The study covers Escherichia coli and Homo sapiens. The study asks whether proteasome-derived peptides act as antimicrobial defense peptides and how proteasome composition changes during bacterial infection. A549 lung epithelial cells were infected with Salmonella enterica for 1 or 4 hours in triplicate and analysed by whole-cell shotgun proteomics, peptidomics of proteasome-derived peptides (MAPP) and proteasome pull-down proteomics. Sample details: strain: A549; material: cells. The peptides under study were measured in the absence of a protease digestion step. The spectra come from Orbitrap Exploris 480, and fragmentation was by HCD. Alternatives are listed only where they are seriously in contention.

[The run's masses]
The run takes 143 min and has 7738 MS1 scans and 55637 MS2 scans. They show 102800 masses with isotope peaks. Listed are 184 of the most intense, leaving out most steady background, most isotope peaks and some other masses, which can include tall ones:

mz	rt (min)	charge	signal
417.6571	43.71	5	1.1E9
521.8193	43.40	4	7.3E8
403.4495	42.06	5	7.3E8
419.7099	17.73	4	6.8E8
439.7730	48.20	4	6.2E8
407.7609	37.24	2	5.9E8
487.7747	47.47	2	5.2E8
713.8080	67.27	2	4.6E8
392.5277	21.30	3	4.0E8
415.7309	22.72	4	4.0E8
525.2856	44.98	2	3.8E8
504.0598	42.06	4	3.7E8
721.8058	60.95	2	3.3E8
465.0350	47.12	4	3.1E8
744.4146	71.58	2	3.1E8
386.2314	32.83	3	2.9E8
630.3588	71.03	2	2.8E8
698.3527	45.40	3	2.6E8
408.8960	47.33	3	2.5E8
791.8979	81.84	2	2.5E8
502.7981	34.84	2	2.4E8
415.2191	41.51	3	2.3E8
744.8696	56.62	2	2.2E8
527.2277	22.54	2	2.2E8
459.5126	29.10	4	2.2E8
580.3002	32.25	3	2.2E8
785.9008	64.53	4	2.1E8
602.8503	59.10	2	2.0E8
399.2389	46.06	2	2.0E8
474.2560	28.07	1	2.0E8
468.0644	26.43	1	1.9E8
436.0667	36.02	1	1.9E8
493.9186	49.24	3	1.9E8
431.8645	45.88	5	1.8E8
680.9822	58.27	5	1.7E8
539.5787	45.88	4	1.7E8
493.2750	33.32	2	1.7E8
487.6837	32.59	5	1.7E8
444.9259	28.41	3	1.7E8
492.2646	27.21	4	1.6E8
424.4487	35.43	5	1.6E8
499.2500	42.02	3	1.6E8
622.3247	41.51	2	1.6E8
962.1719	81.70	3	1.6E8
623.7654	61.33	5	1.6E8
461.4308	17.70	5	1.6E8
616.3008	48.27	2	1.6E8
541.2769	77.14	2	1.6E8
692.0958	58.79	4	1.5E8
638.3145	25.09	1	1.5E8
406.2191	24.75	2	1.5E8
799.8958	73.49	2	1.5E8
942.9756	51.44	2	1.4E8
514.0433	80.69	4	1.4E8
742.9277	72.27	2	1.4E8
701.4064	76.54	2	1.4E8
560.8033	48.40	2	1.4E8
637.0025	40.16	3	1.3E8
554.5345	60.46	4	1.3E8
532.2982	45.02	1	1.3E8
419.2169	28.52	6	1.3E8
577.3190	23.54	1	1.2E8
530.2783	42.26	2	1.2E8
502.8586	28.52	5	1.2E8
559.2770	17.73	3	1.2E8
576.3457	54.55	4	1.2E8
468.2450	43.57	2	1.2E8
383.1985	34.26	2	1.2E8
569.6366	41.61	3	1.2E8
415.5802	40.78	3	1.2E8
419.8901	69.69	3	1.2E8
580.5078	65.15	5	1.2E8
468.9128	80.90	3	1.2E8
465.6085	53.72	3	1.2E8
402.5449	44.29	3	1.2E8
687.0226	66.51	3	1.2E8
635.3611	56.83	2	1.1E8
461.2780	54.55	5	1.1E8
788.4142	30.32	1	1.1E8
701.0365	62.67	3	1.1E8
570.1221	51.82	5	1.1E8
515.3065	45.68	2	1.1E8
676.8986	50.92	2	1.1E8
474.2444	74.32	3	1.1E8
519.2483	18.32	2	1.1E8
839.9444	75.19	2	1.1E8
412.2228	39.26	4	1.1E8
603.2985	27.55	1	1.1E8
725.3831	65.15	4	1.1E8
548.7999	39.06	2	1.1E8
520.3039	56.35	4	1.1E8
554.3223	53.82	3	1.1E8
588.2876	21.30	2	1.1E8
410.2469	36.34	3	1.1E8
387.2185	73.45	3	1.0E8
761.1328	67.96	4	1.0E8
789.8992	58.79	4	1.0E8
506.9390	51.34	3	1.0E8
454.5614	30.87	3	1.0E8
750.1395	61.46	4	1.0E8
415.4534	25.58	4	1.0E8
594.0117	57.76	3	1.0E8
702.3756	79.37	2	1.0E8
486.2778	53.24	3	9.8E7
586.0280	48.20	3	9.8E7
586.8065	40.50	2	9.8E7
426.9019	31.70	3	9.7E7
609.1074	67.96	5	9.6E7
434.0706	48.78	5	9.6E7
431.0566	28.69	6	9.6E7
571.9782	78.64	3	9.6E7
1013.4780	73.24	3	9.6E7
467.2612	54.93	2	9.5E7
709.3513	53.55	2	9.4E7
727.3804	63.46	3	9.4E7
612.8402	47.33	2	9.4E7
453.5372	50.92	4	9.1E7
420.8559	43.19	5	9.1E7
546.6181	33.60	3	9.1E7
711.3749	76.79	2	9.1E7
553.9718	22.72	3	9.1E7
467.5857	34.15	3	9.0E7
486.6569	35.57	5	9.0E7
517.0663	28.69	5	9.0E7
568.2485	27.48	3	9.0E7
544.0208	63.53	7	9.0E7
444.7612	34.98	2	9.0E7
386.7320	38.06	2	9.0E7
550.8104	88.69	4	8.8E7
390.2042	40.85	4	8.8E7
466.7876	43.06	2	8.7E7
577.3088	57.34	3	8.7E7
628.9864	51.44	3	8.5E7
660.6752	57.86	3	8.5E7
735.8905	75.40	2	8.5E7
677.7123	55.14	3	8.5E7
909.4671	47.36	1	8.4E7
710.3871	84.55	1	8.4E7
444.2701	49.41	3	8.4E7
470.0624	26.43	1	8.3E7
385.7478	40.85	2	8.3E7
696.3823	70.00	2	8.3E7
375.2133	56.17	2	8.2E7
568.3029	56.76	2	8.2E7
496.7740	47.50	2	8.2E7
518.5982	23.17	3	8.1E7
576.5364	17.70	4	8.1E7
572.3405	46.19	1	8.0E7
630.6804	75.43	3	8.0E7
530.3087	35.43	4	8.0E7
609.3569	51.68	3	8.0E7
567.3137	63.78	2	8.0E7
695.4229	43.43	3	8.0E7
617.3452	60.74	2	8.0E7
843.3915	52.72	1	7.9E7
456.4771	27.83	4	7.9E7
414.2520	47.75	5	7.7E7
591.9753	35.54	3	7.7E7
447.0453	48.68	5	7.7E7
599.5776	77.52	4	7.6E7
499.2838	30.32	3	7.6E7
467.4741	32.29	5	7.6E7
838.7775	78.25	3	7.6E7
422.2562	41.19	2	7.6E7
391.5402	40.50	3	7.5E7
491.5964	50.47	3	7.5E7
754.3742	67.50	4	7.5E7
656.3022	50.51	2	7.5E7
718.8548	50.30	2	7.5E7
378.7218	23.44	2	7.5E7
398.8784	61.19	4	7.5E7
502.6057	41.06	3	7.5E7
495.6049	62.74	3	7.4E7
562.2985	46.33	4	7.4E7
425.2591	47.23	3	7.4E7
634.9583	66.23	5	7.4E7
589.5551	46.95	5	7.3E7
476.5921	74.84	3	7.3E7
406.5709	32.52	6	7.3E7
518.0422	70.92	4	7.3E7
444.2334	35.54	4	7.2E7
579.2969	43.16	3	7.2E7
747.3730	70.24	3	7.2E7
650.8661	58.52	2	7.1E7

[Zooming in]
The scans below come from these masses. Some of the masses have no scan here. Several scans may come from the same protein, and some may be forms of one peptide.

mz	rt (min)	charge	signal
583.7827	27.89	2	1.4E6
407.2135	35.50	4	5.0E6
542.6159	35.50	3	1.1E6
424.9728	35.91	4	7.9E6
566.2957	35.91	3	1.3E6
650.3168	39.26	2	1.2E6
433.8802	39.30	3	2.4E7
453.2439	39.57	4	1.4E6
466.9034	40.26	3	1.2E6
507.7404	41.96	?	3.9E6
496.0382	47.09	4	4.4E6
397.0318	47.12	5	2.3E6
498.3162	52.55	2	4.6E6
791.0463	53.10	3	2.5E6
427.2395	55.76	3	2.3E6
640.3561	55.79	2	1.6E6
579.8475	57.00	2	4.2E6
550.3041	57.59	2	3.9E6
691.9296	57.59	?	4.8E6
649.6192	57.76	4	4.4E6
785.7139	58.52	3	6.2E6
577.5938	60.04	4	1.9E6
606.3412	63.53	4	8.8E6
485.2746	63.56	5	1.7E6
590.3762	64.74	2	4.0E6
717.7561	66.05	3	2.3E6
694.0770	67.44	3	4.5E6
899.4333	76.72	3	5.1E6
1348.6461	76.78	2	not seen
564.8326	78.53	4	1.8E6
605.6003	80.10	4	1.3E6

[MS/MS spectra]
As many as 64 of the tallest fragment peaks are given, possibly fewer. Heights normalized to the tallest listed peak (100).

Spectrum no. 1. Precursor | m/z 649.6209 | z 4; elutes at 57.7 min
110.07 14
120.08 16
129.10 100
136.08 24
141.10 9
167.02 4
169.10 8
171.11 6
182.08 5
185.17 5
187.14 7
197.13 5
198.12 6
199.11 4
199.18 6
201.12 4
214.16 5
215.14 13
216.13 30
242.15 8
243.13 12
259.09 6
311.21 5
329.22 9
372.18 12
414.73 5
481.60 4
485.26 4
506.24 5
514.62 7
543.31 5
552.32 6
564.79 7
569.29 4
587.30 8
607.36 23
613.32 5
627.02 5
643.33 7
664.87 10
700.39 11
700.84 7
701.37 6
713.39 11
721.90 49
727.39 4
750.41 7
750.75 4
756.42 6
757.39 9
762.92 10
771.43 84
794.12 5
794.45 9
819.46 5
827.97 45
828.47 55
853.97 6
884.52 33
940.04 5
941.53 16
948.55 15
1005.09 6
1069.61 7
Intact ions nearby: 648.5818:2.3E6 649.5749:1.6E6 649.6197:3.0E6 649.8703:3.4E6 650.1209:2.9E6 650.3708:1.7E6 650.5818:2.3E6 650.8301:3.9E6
Matches:
1. SKIEELQLIVNDKSQNLRRLQA (confidence 99%)
From: 26S proteasome regulatory subunit 8 (PSMC5, P62195)
Peak annotations: {"198.12": "b2-18", "199.11": "b2-17", "214.16": "internal-LQ-28", "215.14": "y5^3+", "216.13": "b2", "242.15": "internal-LQ", "243.13": "internal-IE", "259.09": "internal-EE", "311.21": "b3-18", "329.22": "b3", "372.18": "internal-IEE", "414.73": "b7^2+", "481.60": "y12^3+", "485.26": "internal-IEEL", "514.62": "y13^3+", "543.31": "y9^2+", "552.32": "y14^3+", "569.29": "b5-18", "587.30": "b5", "607.36": "y10^2+", "664.87": "y11^2+", "700.39": "b6", "713.39": "y12-17^2+", "721.90": "y12^2+", "756.42": "y19^3+", "762.92": "y13-17^2+", "771.43": "y13^2+", "794.12": "y20^3+", "794.45": "y20^3+ isotope", "819.46": "y14-17^2+", "827.97": "y14^2+", "828.47": "y14^2+ isotope", "884.52": "y15^2+", "940.04": "y16-17^2+", "941.53": "b8", "948.55": "y16^2+", "1005.09": "y17^2+", "1069.61": "y18^2+"}

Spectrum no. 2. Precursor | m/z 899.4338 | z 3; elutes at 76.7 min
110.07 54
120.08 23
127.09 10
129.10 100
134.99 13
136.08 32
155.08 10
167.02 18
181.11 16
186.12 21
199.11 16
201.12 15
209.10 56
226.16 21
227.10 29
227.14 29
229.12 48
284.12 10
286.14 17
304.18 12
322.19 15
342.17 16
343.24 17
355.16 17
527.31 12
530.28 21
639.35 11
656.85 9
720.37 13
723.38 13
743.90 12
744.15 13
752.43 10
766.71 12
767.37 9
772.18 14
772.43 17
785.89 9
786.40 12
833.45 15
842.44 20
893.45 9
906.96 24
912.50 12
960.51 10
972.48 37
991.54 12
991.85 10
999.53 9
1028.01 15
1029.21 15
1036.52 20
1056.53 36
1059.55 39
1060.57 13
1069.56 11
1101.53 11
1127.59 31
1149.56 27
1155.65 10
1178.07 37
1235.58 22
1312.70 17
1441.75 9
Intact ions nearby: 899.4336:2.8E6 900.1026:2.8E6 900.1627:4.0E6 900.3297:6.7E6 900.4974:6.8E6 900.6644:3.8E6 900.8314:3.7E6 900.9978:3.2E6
Matches:
1. (+42.01)-ALDGPEQMELEEGKAGSGLRQYYL (confidence 99%)
From: 26S proteasome regulatory subunit 8 (PSMC5, P62195)
Peak annotations: {"136.08": "imm Y", "227.14": "b2", "284.12": "internal-GPE", "286.14": "internal-LDG", "342.17": "b3", "355.16": "internal-PEQ", "656.85": "y12^2+", "842.44": "y15^2+", "906.96": "y16^2+", "912.50": "y7", "972.48": "y17^2+", "999.53": "y8", "1028.01": "y18-17^2+", "1036.52": "y18^2+", "1127.59": "y10", "1149.56": "y20^2+", "1178.07": "y21^2+", "1235.58": "y22^2+", "1312.70": "y12", "1441.75": "y13"}

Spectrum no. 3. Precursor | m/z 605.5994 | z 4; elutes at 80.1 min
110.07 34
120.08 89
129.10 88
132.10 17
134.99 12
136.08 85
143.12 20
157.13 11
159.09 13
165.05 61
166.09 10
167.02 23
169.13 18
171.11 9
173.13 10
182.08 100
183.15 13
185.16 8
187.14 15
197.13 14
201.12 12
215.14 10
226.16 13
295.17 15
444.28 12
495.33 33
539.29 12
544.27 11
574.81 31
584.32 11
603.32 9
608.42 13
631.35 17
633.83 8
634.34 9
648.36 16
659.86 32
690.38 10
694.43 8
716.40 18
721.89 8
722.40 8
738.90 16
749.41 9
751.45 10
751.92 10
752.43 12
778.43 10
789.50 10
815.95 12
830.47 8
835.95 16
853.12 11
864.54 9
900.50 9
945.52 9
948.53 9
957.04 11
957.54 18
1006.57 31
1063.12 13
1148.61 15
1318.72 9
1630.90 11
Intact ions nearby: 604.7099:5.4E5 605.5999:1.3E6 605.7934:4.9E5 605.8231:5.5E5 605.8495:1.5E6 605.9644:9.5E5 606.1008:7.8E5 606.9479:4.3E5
Matches:
1. PVKHPELFEALGIAQPKGVLLY (confidence 99%)
From: 26S proteasome regulatory subunit 8 (PSMC5, P62195)
Peak annotations: {"110.07": "imm H", "120.08": "imm F", "136.08": "imm Y", "143.12": "internal-LG-28", "169.13": "a2", "171.11": "internal-LG", "182.08": "y1", "197.13": "b2", "226.16": "internal-PK", "295.17": "y2", "444.28": "b4-18", "495.33": "internal-PKGVL", "539.29": "b9^2+", "574.81": "b10^2+", "631.35": "b11^2+", "659.86": "b12^2+", "716.40": "b13^2+", "751.92": "b14^2+", "815.95": "b15^2+", "948.53": "b8", "957.04": "b18^2+", "957.54": "b18^2+ isotope", "1006.57": "b19^2+", "1063.12": "b20^2+", "1148.61": "b10", "1318.72": "b12", "1630.90": "b15"}

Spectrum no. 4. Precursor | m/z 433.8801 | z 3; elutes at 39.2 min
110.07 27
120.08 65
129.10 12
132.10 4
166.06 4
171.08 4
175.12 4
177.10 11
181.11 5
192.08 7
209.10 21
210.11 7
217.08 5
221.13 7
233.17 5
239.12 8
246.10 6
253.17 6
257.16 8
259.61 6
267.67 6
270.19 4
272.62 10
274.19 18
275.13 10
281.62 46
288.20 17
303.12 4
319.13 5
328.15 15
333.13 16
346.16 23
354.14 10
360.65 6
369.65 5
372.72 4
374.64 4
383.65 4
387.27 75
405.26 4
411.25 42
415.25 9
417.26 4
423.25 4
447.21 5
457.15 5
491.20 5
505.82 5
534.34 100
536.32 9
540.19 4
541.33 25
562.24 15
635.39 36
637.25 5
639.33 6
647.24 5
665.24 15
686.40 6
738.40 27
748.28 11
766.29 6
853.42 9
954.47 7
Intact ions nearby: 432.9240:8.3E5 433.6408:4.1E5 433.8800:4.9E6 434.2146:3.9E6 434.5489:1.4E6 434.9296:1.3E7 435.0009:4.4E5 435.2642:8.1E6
Matches:
1. AHHTDCTFIRV (confidence 99%)
From: 26S proteasome regulatory subunit 8 (PSMC5, P62195)
Peak annotations: {"110.07": "imm H", "120.08": "imm F", "181.11": "a2", "209.10": "b2", "217.08": "internal-TD", "239.12": "internal-HT", "257.16": "y2-17", "267.67": "y4^2+", "270.19": "internal-IR", "272.62": "b5-18^2+", "274.19": "y2", "275.13": "internal-HH", "281.62": "b5^2+", "328.15": "b3-18", "333.13": "b6^2+", "346.16": "b3", "354.14": "internal-HTD", "374.64": "b7-18^2+", "383.65": "b7^2+", "387.27": "y3", "417.26": "internal-FIR", "447.21": "b4", "457.15": "internal-HTDC", "491.20": "internal-HHTD", "534.34": "y4", "562.24": "b5", "635.39": "y5", "637.25": "a6", "647.24": "b6-18", "665.24": "b6", "738.40": "y6", "748.28": "b7-18", "766.29": "b7", "853.42": "y7", "954.47": "y8"}

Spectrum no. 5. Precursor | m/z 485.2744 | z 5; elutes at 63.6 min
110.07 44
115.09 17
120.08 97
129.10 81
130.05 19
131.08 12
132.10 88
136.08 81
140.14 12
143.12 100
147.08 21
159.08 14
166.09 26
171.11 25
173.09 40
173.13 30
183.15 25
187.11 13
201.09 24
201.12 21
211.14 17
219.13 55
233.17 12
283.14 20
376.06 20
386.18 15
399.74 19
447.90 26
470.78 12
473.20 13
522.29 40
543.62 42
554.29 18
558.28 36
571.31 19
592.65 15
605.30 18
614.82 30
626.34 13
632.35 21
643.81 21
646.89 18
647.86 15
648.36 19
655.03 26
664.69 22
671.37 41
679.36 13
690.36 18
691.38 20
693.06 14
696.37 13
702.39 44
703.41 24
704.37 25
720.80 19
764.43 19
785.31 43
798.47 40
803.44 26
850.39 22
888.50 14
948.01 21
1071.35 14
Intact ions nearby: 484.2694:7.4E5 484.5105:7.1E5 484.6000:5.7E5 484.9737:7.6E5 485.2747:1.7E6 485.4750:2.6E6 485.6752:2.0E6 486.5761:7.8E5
Matches:
1. RNDSYTLHKILPNKVDPLVSL (confidence 99%)
From: 26S proteasome regulatory subunit 8 (PSMC5, P62195)
Peak annotations: {"110.07": "imm H", "132.10": "y1", "136.08": "imm Y", "201.12": "y2-18", "219.13": "y2", "386.18": "b3", "473.20": "b4", "554.29": "internal-PNKVD", "558.28": "b9^2+", "614.82": "b10^2+", "632.35": "b16^3+", "664.69": "b17^3+", "671.37": "b11^2+", "702.39": "b18^3+", "764.43": "b20^3+", "850.39": "b7", "948.01": "b16^2+"}

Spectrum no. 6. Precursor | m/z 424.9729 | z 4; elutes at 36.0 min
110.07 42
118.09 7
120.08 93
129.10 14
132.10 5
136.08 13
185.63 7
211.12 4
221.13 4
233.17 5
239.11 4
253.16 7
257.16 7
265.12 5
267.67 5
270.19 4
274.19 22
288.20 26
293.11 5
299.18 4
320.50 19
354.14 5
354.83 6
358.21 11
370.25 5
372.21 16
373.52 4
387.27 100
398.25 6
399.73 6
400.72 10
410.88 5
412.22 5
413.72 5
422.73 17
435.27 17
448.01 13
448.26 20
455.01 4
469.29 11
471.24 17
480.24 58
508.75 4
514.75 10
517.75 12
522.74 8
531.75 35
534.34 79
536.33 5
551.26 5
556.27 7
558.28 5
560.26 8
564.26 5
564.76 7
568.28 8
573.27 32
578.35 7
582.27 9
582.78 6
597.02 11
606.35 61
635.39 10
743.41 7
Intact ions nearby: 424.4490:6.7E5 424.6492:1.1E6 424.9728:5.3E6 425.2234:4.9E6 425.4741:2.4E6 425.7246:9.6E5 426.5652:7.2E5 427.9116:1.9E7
Compared with scan 4, this peptide measures about 397.24 Da heavier. The peaks in common include scan 4's y2, y3, y4, y4^2+ and y5. Shifted by that mass, divided by the ion's charge: scan 4's b2 to 606.35 (b6 here), b3 to 743.41 (b7 here), b5^2+ to 480.24 (b9^2+ here), b6^2+ to 531.75 (b10^2+ here), b7^2+ to 582.27 (b11^2+ here).
Matches:
1. ARAVAHHTDCTFIRV (confidence 99%)
From: 26S proteasome regulatory subunit 8 (PSMC5, P62195)
Peak annotations: {"110.07": "imm H", "118.09": "y1", "120.08": "imm F", "211.12": "b2-17", "239.11": "internal-HT", "257.16": "y2-17", "267.67": "y4^2+", "270.19": "internal-IR", "274.19": "y2", "299.18": "b3", "320.50": "b9^3+", "354.14": "internal-HTD", "354.83": "b10^3+", "372.21": "b7^2+", "387.27": "y3", "398.25": "b4", "413.72": "b8-18^2+", "422.73": "b8^2+", "469.29": "b5", "471.24": "b9-18^2+", "480.24": "b9^2+", "522.74": "b10-18^2+", "531.75": "b10^2+", "534.34": "y4", "573.27": "b11-18^2+", "578.35": "a6", "582.27": "b11^2+", "606.35": "b6", "635.39": "y5", "743.41": "b7"}

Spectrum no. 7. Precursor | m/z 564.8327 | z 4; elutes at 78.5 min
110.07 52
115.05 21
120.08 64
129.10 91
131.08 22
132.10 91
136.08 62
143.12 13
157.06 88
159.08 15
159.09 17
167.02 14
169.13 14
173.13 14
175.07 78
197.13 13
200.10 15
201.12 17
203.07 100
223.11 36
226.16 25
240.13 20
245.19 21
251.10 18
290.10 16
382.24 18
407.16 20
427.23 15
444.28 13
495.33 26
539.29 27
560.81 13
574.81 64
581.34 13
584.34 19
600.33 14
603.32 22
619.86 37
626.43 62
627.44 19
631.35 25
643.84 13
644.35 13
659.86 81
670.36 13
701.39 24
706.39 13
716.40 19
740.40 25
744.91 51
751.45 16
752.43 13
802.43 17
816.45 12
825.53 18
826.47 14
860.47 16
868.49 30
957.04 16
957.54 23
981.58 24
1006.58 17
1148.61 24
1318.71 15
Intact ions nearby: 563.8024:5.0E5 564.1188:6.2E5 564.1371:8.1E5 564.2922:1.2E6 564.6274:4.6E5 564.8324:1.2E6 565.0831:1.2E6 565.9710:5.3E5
Compared with scan 3, this peptide measures about 163.07 Da lighter. Recurring here: that scan's b10, b10^2+, b11^2+, b12, b12^2+, b13^2+, b18^2+ and b19^2+. Moved by the same mass: that scan's y2 to 132.10 (y1 here).
Matches:
1. PVKHPELFEALGIAQPKGVLL (confidence 99%)
From: 26S proteasome regulatory subunit 8 (PSMC5, P62195)
Peak annotations: {"110.07": "imm H", "120.08": "imm F", "132.10": "y1", "169.13": "a2", "197.13": "b2", "245.19": "y2", "382.24": "internal-PKGV", "444.28": "b4-18", "495.33": "internal-PKGVL", "539.29": "b9^2+", "574.81": "b10^2+", "626.43": "y6", "631.35": "b11^2+", "659.86": "b12^2+", "716.40": "b13^2+", "825.53": "y8", "957.04": "b18^2+", "957.54": "y18-18^2+", "1006.58": "b19^2+", "1148.61": "b10", "1318.71": "b12"}

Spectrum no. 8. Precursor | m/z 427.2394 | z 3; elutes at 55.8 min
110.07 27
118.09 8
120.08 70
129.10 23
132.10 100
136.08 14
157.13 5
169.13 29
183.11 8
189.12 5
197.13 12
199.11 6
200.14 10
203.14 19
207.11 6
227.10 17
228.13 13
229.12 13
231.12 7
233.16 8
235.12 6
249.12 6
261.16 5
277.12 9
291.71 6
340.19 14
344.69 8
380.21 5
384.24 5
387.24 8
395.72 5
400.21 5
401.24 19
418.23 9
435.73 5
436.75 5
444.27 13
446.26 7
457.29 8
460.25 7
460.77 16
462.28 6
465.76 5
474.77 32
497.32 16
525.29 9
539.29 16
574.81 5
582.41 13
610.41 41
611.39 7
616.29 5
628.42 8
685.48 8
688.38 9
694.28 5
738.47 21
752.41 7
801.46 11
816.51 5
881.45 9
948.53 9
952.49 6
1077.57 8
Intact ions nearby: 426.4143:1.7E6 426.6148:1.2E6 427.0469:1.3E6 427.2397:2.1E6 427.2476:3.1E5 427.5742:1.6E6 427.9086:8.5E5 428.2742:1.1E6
Compared with scan 7, this peptide measures about 976.61 Da lighter. Shared peaks include scan 7's b2, b9^2+, b10^2+ and y1.
Matches:
1. PVKHPELFEAL (confidence 99%)
From: 26S proteasome regulatory subunit 8 (PSMC5, P62195)
Peak annotations: {"110.07": "imm H", "120.08": "imm F", "132.10": "y1", "169.13": "a2", "197.13": "b2", "199.11": "internal-PE-28", "203.14": "y2", "227.10": "internal-PE", "233.16": "internal-LF-28", "235.12": "internal-HP", "249.12": "internal-FE-28", "261.16": "internal-LF", "277.12": "internal-FE", "340.19": "internal-PEL", "344.69": "b6^2+", "401.24": "b7^2+", "444.27": "b4-18", "462.28": "b4", "465.76": "b8-18^2+", "474.77": "b8^2+", "539.29": "b9^2+", "574.81": "b10^2+", "688.38": "b6", "801.46": "b7", "948.53": "b8", "1077.57": "b9"}

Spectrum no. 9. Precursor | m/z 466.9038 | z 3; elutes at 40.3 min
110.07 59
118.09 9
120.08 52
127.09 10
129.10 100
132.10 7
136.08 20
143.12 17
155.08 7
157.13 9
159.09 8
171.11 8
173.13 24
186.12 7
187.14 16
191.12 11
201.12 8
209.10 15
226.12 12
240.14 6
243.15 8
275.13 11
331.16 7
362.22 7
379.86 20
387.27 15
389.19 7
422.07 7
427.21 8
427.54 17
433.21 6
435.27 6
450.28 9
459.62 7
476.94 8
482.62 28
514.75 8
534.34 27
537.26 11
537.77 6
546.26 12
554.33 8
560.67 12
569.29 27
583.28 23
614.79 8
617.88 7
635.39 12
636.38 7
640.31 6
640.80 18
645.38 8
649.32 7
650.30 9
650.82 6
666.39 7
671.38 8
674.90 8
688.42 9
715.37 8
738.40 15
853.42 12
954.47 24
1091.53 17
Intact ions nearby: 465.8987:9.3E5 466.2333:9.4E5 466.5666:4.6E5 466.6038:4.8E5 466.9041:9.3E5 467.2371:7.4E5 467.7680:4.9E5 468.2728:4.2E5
Compared with scan 4, the neutral mass is about 99.07 Da heavier. Shared peaks include that scan's y3, y4, y5, y6, y7 and y8. Shifted by that mass, divided by the ion's charge: that scan's b5^2+ to 331.16 (b6^2+ here).
Matches:
1. VAHHTDCTFIRV (confidence 99%)
From: 26S proteasome regulatory subunit 8 (PSMC5, P62195)
Peak annotations: {"110.07": "imm H", "118.09": "y1", "120.08": "imm F", "143.12": "a2", "171.11": "b2", "331.16": "b6^2+", "387.27": "y3", "534.34": "y4", "537.26": "y9-18^2+", "546.26": "y9^2+", "614.79": "y10^2+", "635.39": "y5", "738.40": "y6", "853.42": "y7", "954.47": "y8", "1091.53": "y9"}

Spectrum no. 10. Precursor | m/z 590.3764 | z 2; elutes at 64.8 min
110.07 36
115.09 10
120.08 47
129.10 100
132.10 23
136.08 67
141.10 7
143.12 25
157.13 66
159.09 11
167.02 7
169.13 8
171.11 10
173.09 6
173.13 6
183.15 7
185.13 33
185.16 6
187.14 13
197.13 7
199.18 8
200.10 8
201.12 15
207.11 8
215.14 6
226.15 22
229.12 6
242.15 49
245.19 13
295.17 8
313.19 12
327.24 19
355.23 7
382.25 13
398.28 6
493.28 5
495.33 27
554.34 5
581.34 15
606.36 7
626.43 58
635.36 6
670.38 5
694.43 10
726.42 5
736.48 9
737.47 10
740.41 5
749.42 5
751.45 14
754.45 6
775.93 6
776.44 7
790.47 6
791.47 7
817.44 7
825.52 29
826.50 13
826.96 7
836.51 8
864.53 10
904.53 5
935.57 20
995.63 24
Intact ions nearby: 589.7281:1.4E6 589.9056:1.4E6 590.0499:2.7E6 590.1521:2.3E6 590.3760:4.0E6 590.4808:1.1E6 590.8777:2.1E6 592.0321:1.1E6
Against scan 7, this peptide measures about 1076.56 Da lighter. Shared peaks include that scan's y1, y2, y6 and y8. Moved by the same mass: that scan's b12 to 242.15 (b3 here).
Matches:
1. ALGIAQPKGVLL (confidence 98%)
From: 26S proteasome regulatory subunit 8 (PSMC5, P62195)
Peak annotations: {"132.10": "y1", "157.13": "a2", "185.13": "b2", "242.15": "b3", "245.19": "y2", "313.19": "internal-IAQ", "327.24": "a4", "355.23": "b4", "382.25": "internal-PKGV", "398.28": "internal-KGVL", "495.33": "internal-PKGVL", "554.34": "b6", "626.43": "y6", "825.52": "y8", "836.51": "b9", "935.57": "b10", "995.63": "y10"}

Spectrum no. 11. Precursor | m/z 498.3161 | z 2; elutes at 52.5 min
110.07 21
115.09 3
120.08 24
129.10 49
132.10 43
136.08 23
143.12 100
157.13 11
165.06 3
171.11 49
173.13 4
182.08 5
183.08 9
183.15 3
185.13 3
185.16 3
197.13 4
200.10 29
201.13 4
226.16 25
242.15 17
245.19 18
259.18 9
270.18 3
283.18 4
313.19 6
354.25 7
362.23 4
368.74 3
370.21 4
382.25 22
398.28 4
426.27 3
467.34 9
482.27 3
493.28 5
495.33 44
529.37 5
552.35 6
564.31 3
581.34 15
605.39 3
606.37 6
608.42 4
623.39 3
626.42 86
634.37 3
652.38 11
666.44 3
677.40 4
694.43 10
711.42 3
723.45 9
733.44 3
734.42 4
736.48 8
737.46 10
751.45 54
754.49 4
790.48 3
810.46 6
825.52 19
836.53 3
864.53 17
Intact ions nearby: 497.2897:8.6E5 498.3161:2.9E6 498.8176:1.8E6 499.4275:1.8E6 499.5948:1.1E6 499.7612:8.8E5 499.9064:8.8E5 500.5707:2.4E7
Compared with scan 10, the neutral mass is about 184.12 Da lighter. Recurring here: that scan's y1, y2, y6 and y8. Moved by the same mass: scan 10's b4 to 171.11 (b2 here), b6 to 370.21 (b4 here), b9 to 652.38 (b7 here), b10 to 751.45 (b8 here).
Matches:
1. GIAQPKGVLL (confidence 99%)
From: 26S proteasome regulatory subunit 8 (PSMC5, P62195)
Peak annotations: {"132.10": "y1", "143.12": "a2", "157.13": "internal-IA-28", "171.11": "b2", "185.13": "internal-IA", "200.10": "internal-AQ", "226.16": "internal-PK", "242.15": "b3", "245.19": "y2", "270.18": "internal-GVL", "283.18": "internal-PKG", "313.19": "internal-IAQ", "370.21": "b4", "382.25": "internal-PKGV", "495.33": "internal-PKGVL", "529.37": "y5", "626.42": "y6", "634.37": "b7-18", "652.38": "b7", "723.45": "a8", "733.44": "b8-18", "734.42": "b8-17", "737.46": "y7-17", "751.45": "b8", "754.49": "y7", "825.52": "y8", "836.53": "a9", "864.53": "b9"}

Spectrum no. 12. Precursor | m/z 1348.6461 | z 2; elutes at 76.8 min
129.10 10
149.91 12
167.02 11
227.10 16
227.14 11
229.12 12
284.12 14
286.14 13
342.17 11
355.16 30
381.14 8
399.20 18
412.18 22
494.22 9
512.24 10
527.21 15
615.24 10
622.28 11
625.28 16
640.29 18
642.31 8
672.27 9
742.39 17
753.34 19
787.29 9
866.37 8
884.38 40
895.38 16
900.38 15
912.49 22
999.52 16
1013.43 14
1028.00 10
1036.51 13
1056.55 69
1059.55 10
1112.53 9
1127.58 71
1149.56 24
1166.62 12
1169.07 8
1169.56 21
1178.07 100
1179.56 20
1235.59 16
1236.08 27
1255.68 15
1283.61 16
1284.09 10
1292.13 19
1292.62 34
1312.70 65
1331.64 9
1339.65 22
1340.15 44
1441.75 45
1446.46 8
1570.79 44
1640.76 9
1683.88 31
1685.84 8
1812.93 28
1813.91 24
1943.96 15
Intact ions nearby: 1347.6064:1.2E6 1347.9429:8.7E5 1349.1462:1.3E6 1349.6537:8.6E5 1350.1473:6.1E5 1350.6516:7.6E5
Same neutral mass as scan 2, in a different charge state and at about the same time. Recurring here: that scan's y8, y10, y12, y13, y18^2+, y20^2+, y21^2+ and y22^2+.
Matches:
1. (+42.01)-ALDGPEQMELEEGKAGSGLRQYYL (confidence 99%)
From: 26S proteasome regulatory subunit 8 (PSMC5, P62195)
Peak annotations: {"227.10": "internal-PE", "227.14": "b2", "229.12": "internal-LD", "284.12": "internal-GPE", "286.14": "internal-LDG", "355.16": "internal-PEQ", "412.18": "internal-GPEQ", "615.24": "internal-PEQME", "625.28": "b6", "742.39": "y5", "753.34": "b7", "866.37": "b8-18", "884.38": "b8", "912.49": "y7", "999.52": "y8", "1013.43": "b9", "1028.00": "y18-17^2+", "1036.51": "y18^2+", "1056.55": "y9", "1127.58": "y10", "1149.56": "y20^2+", "1169.07": "y21-18^2+", "1169.56": "y21-17^2+", "1178.07": "y21^2+", "1235.59": "y22^2+", "1236.08": "y22^2+ isotope", "1255.68": "y11", "1283.61": "y23-17^2+", "1292.13": "y23^2+", "1292.62": "y23^2+ isotope", "1312.70": "y12", "1339.65": "precursor-18^2+", "1340.15": "precursor-17^2+", "1441.75": "y13", "1570.79": "y14", "1640.76": "b15", "1683.88": "y15", "1812.93": "y16", "1943.96": "y17"}

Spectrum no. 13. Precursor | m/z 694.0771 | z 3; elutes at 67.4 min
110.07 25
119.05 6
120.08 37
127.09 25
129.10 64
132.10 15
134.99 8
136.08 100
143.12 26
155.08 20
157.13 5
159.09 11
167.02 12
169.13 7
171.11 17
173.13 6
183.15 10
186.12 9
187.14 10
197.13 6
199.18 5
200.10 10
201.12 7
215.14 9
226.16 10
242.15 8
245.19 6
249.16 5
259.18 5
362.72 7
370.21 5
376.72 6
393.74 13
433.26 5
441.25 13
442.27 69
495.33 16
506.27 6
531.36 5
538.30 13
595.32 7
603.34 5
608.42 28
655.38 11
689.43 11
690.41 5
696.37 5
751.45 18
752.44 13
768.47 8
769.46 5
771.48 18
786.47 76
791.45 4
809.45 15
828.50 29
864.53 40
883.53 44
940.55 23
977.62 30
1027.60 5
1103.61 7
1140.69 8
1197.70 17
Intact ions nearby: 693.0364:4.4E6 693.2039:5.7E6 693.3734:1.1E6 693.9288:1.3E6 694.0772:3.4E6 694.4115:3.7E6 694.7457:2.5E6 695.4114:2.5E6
Compared with scan 11, this peptide measures about 1084.59 Da heavier. The peaks in common include that scan's b2, b3, b4, b8, b9, y1 and y2.
Matches:
1. GIAQPKGVLLYGPPGTGKTLL (confidence 99%)
From: 26S proteasome regulatory subunit 8 (PSMC5, P62195)
Peak annotations: {"127.09": "internal-GP-28", "132.10": "y1", "136.08": "imm Y", "143.12": "a2", "155.08": "internal-GP", "171.11": "b2", "186.12": "internal-KG", "187.14": "internal-TL-28", "197.13": "internal-TL-18", "200.10": "internal-AQ", "215.14": "internal-TL", "226.16": "internal-PK", "242.15": "b3", "245.19": "y2", "370.21": "b4", "393.74": "y8^2+", "433.26": "y9-18^2+", "441.25": "internal-PGTGK", "442.27": "y9^2+", "495.33": "internal-PKGVL", "531.36": "y5", "538.30": "internal-PPGTGK", "608.42": "internal-PKGVLL", "689.43": "y7", "751.45": "b8", "768.47": "y8-18", "786.47": "y8", "864.53": "b9", "883.53": "y9", "940.55": "y10", "977.62": "b10", "1103.61": "y11", "1140.69": "b11", "1197.70": "b12"}

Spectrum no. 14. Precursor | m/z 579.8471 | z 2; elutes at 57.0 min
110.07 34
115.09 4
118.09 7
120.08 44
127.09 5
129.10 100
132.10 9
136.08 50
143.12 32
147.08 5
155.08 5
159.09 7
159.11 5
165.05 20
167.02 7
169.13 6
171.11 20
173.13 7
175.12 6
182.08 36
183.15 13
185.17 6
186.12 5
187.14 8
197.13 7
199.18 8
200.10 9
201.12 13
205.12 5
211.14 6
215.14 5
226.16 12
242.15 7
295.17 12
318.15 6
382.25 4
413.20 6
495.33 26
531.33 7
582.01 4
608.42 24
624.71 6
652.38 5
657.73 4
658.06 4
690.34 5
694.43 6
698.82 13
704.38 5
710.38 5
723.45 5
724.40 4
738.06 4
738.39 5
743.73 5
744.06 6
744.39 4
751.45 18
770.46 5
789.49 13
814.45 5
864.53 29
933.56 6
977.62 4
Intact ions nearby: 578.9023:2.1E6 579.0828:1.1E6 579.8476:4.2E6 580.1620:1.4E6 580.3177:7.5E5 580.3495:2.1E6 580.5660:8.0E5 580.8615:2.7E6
Against scan 11, the neutral mass is about 163.06 Da heavier. The peaks in common include that scan's b2, b3, b7, b8 and b9. Moved by the same mass: scan 11's y1 to 295.17 (y2 here), y6 to 789.49 (y7 here).
Matches:
1. GIAQPKGVLLY (confidence 99%)
From: 26S proteasome regulatory subunit 8 (PSMC5, P62195)
Peak annotations: {"136.08": "imm Y", "143.12": "a2", "171.11": "b2", "182.08": "y1", "242.15": "b3", "295.17": "y2", "382.25": "internal-PKGV", "495.33": "internal-PKGVL", "608.42": "internal-PKGVLL", "652.38": "b7", "751.45": "b8", "789.49": "y7", "864.53": "b9", "977.62": "b10"}

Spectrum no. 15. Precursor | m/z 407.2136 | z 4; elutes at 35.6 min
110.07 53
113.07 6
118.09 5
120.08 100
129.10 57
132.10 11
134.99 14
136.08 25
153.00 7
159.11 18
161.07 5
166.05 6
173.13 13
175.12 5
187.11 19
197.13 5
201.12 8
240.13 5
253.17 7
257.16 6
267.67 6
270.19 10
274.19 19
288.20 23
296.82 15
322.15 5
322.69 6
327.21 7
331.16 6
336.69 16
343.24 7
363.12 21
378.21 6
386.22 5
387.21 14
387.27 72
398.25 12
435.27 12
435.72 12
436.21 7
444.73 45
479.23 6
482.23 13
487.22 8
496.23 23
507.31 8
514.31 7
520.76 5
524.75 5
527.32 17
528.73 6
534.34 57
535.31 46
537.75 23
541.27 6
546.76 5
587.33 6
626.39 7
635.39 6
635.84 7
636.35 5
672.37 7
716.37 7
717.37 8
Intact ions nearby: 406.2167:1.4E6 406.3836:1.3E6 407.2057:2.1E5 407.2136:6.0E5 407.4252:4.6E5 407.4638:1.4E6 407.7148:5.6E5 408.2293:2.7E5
Compared with scan 6, the neutral mass is about 71.04 Da lighter. The peaks in common include that scan's y1, y2, y3, y4, y4^2+ and y5. Shifted by that mass, divided by the ion's charge: scan 6's b4 to 327.21 (b3 here), b5 to 398.25 (b4 here), b6 to 535.31 (b5 here), b7 to 672.37 (b6 here), b7^2+ to 336.69 (b6^2+ here).
Matches:
1. RAVAHHTDCTFIRV (confidence 99%)
From: 26S proteasome regulatory subunit 8 (PSMC5, P62195)
Peak annotations: {"110.07": "imm H", "118.09": "y1", "120.08": "imm F", "257.16": "y2-17", "267.67": "y4^2+", "270.19": "internal-IR", "274.19": "y2", "296.82": "b8^3+", "327.21": "b3", "331.16": "b9^3+", "336.69": "b6^2+", "378.21": "b7-18^2+", "387.21": "b7^2+", "387.27": "y3", "398.25": "b4", "435.72": "b8-18^2+", "436.21": "b8-17^2+", "444.73": "b8^2+", "487.22": "b9-18^2+", "496.23": "b9^2+", "507.31": "a5", "534.34": "y4", "535.31": "b5", "537.75": "b10-18^2+", "546.76": "b10^2+", "635.39": "y5", "672.37": "b6"}

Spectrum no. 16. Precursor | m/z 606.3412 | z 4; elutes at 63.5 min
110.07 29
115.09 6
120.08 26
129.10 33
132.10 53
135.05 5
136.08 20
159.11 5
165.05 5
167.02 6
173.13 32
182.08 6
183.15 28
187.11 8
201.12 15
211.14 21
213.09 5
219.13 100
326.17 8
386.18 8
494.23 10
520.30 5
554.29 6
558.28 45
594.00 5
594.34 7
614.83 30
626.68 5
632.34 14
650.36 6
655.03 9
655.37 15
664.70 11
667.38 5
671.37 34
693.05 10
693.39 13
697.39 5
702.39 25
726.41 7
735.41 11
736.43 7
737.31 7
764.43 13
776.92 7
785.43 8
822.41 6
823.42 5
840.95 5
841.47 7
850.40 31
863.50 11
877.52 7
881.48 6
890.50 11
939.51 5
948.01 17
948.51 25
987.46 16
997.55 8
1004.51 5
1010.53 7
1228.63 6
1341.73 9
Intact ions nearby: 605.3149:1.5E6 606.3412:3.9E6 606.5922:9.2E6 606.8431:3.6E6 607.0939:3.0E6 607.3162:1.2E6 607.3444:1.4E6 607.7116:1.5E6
Same neutral mass as scan 5, at another charge and at about the same time. Recurring here: that scan's b11^2+, b16^2+, b16^3+, b17^3+, b18^3+, b20^3+, y1 and y2.
Matches:
1. RNDSYTLHKILPNKVDPLVSL (confidence 99%)
From: 26S proteasome regulatory subunit 8 (PSMC5, P62195)
Peak annotations: {"110.07": "imm H", "132.10": "y1", "136.08": "imm Y", "159.11": "internal-VS-28", "183.15": "internal-LP-28", "187.11": "internal-VS", "201.12": "y2-18", "211.14": "internal-LP", "213.09": "internal-DP", "219.13": "y2", "326.17": "internal-DPL", "386.18": "b3", "494.23": "b8^2+", "554.29": "internal-PNKVD", "558.28": "b9^2+", "594.00": "b15^3+", "594.34": "b15^3+ isotope", "614.83": "b10^2+", "632.34": "b16^3+", "664.70": "b17^3+", "671.37": "b11^2+", "702.39": "b18^3+", "735.41": "b19^3+", "764.43": "b20^3+", "776.92": "b13^2+", "822.41": "a7", "840.95": "b14^2+", "850.40": "b7", "881.48": "b15-18^2+", "890.50": "b15^2+", "939.51": "b16-17^2+", "948.01": "b16^2+", "948.51": "b16^2+ isotope", "987.46": "b8", "1228.63": "b10", "1341.73": "b11"}

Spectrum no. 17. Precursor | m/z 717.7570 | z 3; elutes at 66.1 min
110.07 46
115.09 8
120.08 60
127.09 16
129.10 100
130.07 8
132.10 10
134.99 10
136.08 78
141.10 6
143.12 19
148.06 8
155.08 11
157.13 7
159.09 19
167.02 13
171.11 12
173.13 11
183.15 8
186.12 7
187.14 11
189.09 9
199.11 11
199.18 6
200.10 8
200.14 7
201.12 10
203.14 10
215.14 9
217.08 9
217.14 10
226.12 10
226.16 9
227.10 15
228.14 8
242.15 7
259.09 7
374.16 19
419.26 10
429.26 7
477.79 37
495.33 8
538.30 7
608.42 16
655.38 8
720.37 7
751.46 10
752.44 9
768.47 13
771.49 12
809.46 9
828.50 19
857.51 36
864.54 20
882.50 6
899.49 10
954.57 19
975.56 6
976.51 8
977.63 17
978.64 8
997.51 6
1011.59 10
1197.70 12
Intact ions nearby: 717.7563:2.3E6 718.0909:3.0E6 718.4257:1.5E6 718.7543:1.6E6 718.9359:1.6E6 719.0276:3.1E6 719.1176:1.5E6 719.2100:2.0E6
Compared with scan 13, this peptide measures about 71.04 Da heavier. Recurring here: scan 13's b2, b3, b8, b9, b10 and b12. Moved by the same mass, divided by the ion's charge: scan 13's y1 to 203.14 (y2 here), y8 to 857.51 (y9 here), y8^2+ to 429.26 (y9^2+ here), y9 to 954.57 (y10 here), y9^2+ to 477.79 (y10^2+ here).
Matches:
1. GIAQPKGVLLYGPPGTGKTLLA (confidence 90%)
From: 26S proteasome regulatory subunit 8 (PSMC5, P62195)
Peak annotations: {"136.08": "imm Y", "143.12": "a2", "171.11": "b2", "203.14": "y2", "242.15": "b3", "429.26": "y9^2+", "477.79": "y10^2+", "495.33": "internal-PKGVL", "538.30": "internal-PPGTGK", "608.42": "internal-PKGVLL", "751.46": "b8", "857.51": "y9", "864.54": "b9", "954.57": "y10", "977.63": "b10", "1011.59": "y11", "1197.70": "b12"}

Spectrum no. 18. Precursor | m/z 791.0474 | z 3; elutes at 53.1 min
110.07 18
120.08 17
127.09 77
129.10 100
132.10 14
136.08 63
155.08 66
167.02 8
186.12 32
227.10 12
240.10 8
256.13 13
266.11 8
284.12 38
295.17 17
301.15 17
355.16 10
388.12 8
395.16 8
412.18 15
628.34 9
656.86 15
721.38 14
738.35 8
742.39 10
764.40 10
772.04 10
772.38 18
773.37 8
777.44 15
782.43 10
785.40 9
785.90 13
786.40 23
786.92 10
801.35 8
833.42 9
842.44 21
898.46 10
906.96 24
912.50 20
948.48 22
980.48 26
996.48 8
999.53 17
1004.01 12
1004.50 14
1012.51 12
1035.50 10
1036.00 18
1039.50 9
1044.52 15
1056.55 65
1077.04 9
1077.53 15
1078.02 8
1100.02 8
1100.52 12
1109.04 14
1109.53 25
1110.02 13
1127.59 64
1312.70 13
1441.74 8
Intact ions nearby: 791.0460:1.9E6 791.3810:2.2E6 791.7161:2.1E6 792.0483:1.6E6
Against scan 12, this peptide measures about 325.16 Da lighter. Shared peaks include scan 12's y5, y7, y8, y9, y10, y12 and y13.
Matches:
1. GPEQM(+15.99)ELEEGKAGSGLRQYYL (confidence 99%)
From: 26S proteasome regulatory subunit 8 (PSMC5, P62195)
Peak annotations: {"127.09": "a2", "132.10": "y1", "136.08": "imm Y", "155.08": "b2", "186.12": "internal-GK", "227.10": "internal-PE", "256.13": "a3", "266.11": "b3-18", "284.12": "b3", "295.17": "y2", "355.16": "internal-PEQ", "395.16": "b4-17", "412.18": "b4", "628.34": "y11^2+", "656.86": "y12^2+", "721.38": "y13^2+", "742.39": "y5", "772.04": "y20^3+", "772.38": "y20^3+ isotope", "785.90": "y14^2+", "786.40": "y14^2+ isotope", "801.35": "b7", "842.44": "y15^2+", "898.46": "y16-17^2+", "906.96": "y16^2+", "912.50": "y7", "948.48": "y17-64^2+", "980.48": "y17^2+", "999.53": "y8", "1012.51": "y18-64^2+", "1035.50": "y18-18^2+", "1036.00": "y18-17^2+", "1044.52": "y18^2+", "1056.55": "y9", "1077.04": "y19-64^2+", "1077.53": "y19-64^2+ isotope", "1100.02": "y19-18^2+", "1100.52": "y19-17^2+", "1109.04": "y19^2+", "1109.53": "y19^2+ isotope", "1127.59": "y10", "1312.70": "y12", "1441.74": "y13"}

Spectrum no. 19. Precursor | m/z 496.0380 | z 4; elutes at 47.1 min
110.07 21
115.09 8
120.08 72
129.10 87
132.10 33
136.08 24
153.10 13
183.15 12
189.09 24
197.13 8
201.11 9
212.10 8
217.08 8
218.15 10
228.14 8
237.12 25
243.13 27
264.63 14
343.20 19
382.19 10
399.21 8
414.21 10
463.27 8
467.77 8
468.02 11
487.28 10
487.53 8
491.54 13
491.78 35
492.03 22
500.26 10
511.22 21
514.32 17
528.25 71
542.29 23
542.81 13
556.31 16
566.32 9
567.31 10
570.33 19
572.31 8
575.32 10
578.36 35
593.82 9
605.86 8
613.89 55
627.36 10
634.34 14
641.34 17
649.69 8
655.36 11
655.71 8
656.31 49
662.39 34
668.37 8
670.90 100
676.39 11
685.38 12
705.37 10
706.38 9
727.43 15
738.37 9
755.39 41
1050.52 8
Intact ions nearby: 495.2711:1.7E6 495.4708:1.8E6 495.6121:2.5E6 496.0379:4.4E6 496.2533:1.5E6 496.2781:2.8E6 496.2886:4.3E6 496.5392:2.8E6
Matches:
1. QRNELNAKVRLLREEL (confidence 98%)
From: 26S proteasome regulatory subunit 8 (PSMC5, P62195)
Peak annotations: {"132.10": "y1", "228.14": "internal-LN", "243.13": "y2-18", "264.63": "b4^2+", "382.19": "b3-17", "399.21": "b3", "491.54": "precursor-18^4+", "491.78": "precursor-17^4+", "492.03": "precursor-17^4+ isotope", "500.26": "a4", "511.22": "b4-17", "514.32": "y8^2+", "528.25": "b4", "566.32": "y14^3+", "578.36": "y9^2+", "613.89": "y10^2+", "641.34": "b5", "662.39": "y11-17^2+", "670.90": "y11^2+", "755.39": "b6"}

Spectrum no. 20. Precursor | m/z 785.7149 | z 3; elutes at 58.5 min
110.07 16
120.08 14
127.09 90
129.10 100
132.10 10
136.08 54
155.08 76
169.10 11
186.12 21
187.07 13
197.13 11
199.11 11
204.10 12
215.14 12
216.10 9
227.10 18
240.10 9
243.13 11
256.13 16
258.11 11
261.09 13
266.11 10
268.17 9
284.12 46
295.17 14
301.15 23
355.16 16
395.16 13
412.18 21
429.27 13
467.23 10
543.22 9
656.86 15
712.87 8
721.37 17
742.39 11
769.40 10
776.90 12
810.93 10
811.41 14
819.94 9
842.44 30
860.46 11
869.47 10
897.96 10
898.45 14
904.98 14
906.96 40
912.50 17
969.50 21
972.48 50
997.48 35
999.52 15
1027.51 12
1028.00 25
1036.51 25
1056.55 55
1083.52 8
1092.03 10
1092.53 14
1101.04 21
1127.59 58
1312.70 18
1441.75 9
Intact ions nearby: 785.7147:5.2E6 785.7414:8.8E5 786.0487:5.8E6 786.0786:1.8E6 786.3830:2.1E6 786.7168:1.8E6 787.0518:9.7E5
Against scan 18, this peptide measures about 16.00 Da lighter. The peaks in common include that scan's y9, y10, y12, y12^2+, y13, y13^2+, y15^2+ and y16^2+. Moved by the same mass, divided by the ion's charge: scan 18's y17^2+ to 972.48, y18^2+ to 1036.51, y19^2+ to 1101.04.
Matches:
1. GPEQMELEEGKAGSGLRQYYL (confidence 99%)
From: 26S proteasome regulatory subunit 8 (PSMC5, P62195)
Peak annotations: {"127.09": "a2", "132.10": "y1", "136.08": "imm Y", "155.08": "b2", "186.12": "internal-GK", "187.07": "internal-EG", "199.11": "internal-PE-28", "215.14": "internal-EL-28", "216.10": "internal-AGS", "227.10": "internal-PE", "240.10": "internal-EQ-18", "243.13": "internal-EL", "256.13": "a3", "258.11": "internal-EQ", "261.09": "internal-ME", "266.11": "b3-18", "284.12": "b3", "295.17": "y2", "355.16": "internal-PEQ", "395.16": "b4-17", "412.18": "b4", "543.22": "b5", "656.86": "y12^2+", "712.87": "y13-17^2+", "721.37": "y13^2+", "742.39": "y5", "776.90": "y14-18^2+", "842.44": "y15^2+", "897.96": "y16-18^2+", "898.45": "y16-17^2+", "906.96": "y16^2+", "912.50": "y7", "972.48": "y17^2+", "999.52": "y8", "1027.51": "y18-18^2+", "1028.00": "y18-17^2+", "1036.51": "y18^2+", "1056.55": "y9", "1092.03": "y19-18^2+", "1092.53": "y19-17^2+", "1101.04": "y19^2+", "1127.59": "y10", "1312.70": "y12", "1441.75": "y13"}

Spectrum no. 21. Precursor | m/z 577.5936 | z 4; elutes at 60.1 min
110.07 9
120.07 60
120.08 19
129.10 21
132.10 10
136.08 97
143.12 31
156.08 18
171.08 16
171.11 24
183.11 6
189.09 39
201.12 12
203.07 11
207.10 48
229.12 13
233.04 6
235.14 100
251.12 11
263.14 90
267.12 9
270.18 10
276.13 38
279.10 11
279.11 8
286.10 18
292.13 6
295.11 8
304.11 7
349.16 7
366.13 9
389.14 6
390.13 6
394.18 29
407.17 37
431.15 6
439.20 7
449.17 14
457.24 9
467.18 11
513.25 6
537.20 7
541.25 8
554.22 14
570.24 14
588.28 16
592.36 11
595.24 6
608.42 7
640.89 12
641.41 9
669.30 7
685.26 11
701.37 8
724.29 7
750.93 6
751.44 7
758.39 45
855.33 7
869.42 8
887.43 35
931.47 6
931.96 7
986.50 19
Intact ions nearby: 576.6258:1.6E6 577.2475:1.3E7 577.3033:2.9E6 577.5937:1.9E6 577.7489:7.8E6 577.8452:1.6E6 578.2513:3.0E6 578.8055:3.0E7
Matches:
1. AQPKGVLLYGPPGTGKTLLARAV (confidence 40%)
From: 26S proteasome regulatory subunit 8 (PSMC5, P62195), if the peptide is right
Peak annotations: {"136.08": "imm Y", "171.11": "y2-18", "592.36": "y12^2+", "640.89": "y13^2+", "750.93": "y15^2+", "751.44": "y15^2+ isotope"}

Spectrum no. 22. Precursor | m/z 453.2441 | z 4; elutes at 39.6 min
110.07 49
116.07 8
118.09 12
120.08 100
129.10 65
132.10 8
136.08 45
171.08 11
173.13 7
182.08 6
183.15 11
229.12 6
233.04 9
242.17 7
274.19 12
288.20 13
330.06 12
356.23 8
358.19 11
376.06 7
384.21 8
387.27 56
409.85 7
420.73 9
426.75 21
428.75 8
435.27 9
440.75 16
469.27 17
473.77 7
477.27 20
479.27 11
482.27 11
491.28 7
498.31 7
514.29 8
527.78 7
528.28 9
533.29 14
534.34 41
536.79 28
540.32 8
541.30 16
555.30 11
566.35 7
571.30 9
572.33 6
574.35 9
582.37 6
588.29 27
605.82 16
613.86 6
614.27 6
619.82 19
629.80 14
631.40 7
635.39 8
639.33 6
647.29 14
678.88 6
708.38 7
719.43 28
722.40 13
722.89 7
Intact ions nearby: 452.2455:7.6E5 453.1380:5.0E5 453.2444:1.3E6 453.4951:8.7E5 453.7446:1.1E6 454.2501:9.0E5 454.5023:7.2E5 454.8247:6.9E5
Against scan 6, the neutral mass is about 113.08 Da heavier. The peaks in common include that scan's y1, y2, y3, y4 and y5. Shifted by that mass, divided by the ion's charge: that scan's b5 to 582.37 (b6 here), b6 to 719.43 (b7 here), b7^2+ to 428.75 (b8^2+ here), b8^2+ to 479.27 (b9^2+ here), b9^2+ to 536.79 (b10^2+ here).
Matches:
1. LARAVAHHTDCTFIRV (confidence 99%)
From: 26S proteasome regulatory subunit 8 (PSMC5, P62195)
Peak annotations: {"110.07": "imm H", "118.09": "y1", "120.08": "imm F", "274.19": "y2", "358.19": "b10^3+", "387.27": "y3", "428.75": "b8^2+", "479.27": "b9^2+", "527.78": "b10-18^2+", "528.28": "b10-17^2+", "534.34": "y4", "536.79": "b10^2+", "582.37": "b6", "588.29": "b11^2+", "629.80": "b12-18^2+", "635.39": "y5", "719.43": "b7"}

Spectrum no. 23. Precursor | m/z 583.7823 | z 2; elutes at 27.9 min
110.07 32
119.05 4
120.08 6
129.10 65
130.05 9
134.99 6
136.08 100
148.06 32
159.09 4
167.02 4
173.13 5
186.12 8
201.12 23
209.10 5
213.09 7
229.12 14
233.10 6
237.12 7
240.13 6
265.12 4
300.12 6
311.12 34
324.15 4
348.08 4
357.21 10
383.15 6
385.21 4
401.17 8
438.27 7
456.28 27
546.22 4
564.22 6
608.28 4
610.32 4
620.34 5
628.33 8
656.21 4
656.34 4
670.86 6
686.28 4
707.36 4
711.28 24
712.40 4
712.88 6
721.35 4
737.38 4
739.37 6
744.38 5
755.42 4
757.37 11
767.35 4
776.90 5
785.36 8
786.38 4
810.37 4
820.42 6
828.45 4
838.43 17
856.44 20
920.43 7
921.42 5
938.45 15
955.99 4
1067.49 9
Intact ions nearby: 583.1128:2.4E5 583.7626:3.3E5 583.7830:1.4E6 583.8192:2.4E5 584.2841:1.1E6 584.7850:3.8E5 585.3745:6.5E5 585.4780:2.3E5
Matches:
1. VEKVPDSTYE (confidence 99%)
From: 26S proteasome regulatory subunit 8 (PSMC5, P62195)
Peak annotations: {"130.05": "y1-18", "136.08": "imm Y", "148.06": "y1", "201.12": "a2", "213.09": "internal-PD", "229.12": "b2", "237.12": "internal-TY-28", "265.12": "internal-TY", "300.12": "internal-PDS", "311.12": "y2", "357.21": "b3", "401.17": "internal-PDST", "438.27": "b4-18", "456.28": "b4", "711.28": "y6", "737.38": "b7-18", "828.45": "a8", "838.43": "b8-18", "856.44": "b8", "920.43": "y8-18", "921.42": "y8-17", "938.45": "y8", "1067.49": "y9"}

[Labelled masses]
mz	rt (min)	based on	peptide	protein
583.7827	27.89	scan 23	VEKVPDSTYE	PSMC5
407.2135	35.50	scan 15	RAVAHHTDCTFIRV	PSMC5
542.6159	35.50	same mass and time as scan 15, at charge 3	RAVAHHTDCTFIRV	PSMC5
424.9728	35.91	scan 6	ARAVAHHTDCTFIRV	PSMC5
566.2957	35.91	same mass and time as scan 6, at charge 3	ARAVAHHTDCTFIRV	PSMC5
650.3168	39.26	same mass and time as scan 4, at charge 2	AHHTDCTFIRV	PSMC5
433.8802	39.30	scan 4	AHHTDCTFIRV	PSMC5
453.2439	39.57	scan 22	LARAVAHHTDCTFIRV	PSMC5
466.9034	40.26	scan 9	VAHHTDCTFIRV	PSMC5
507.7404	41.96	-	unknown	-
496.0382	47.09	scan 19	QRNELNAKVRLLREEL	PSMC5
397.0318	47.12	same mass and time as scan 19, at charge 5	QRNELNAKVRLLREEL	PSMC5
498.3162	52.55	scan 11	GIAQPKGVLL	PSMC5
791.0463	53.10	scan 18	GPEQM(+15.99)ELEEGKAGSGLRQYYL	PSMC5
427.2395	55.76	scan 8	PVKHPELFEAL	PSMC5
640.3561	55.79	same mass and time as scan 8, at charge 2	PVKHPELFEAL	PSMC5
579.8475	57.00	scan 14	GIAQPKGVLLY	PSMC5
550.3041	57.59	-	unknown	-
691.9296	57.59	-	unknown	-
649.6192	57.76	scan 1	SKIEELQLIVNDKSQNLRRLQA	PSMC5
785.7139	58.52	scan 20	GPEQMELEEGKAGSGLRQYYL	PSMC5
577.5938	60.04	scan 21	AQPKGVLLYGPPGTGKTLLARAV (only a guess)	PSMC5, if the peptide is right
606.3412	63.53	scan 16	RNDSYTLHKILPNKVDPLVSL	PSMC5
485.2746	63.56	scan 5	RNDSYTLHKILPNKVDPLVSL	PSMC5
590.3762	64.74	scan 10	ALGIAQPKGVLL	PSMC5
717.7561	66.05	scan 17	GIAQPKGVLLYGPPGTGKTLLA	PSMC5
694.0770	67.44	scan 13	GIAQPKGVLLYGPPGTGKTLL	PSMC5
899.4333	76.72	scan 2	(+42.01)-ALDGPEQMELEEGKAGSGLRQYYL	PSMC5
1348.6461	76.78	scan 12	(+42.01)-ALDGPEQMELEEGKAGSGLRQYYL	PSMC5
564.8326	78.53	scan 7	PVKHPELFEALGIAQPKGVLL	PSMC5
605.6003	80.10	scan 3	PVKHPELFEALGIAQPKGVLLY	PSMC5

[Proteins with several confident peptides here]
- Scans 1, 2, 3, 4, 5, 6, 7, 8, 9, 10, 11, 12, 13, 14, 15, 16, 17, 18, 19, 20, 22 and 23: 19 peptides of 26S proteasome regulatory subunit 8 (PSMC5, P62195). These scans cover residues 2-63, 117-137, 140-149 and 168-214 of its 406 residues. Scan 21 may belong here too.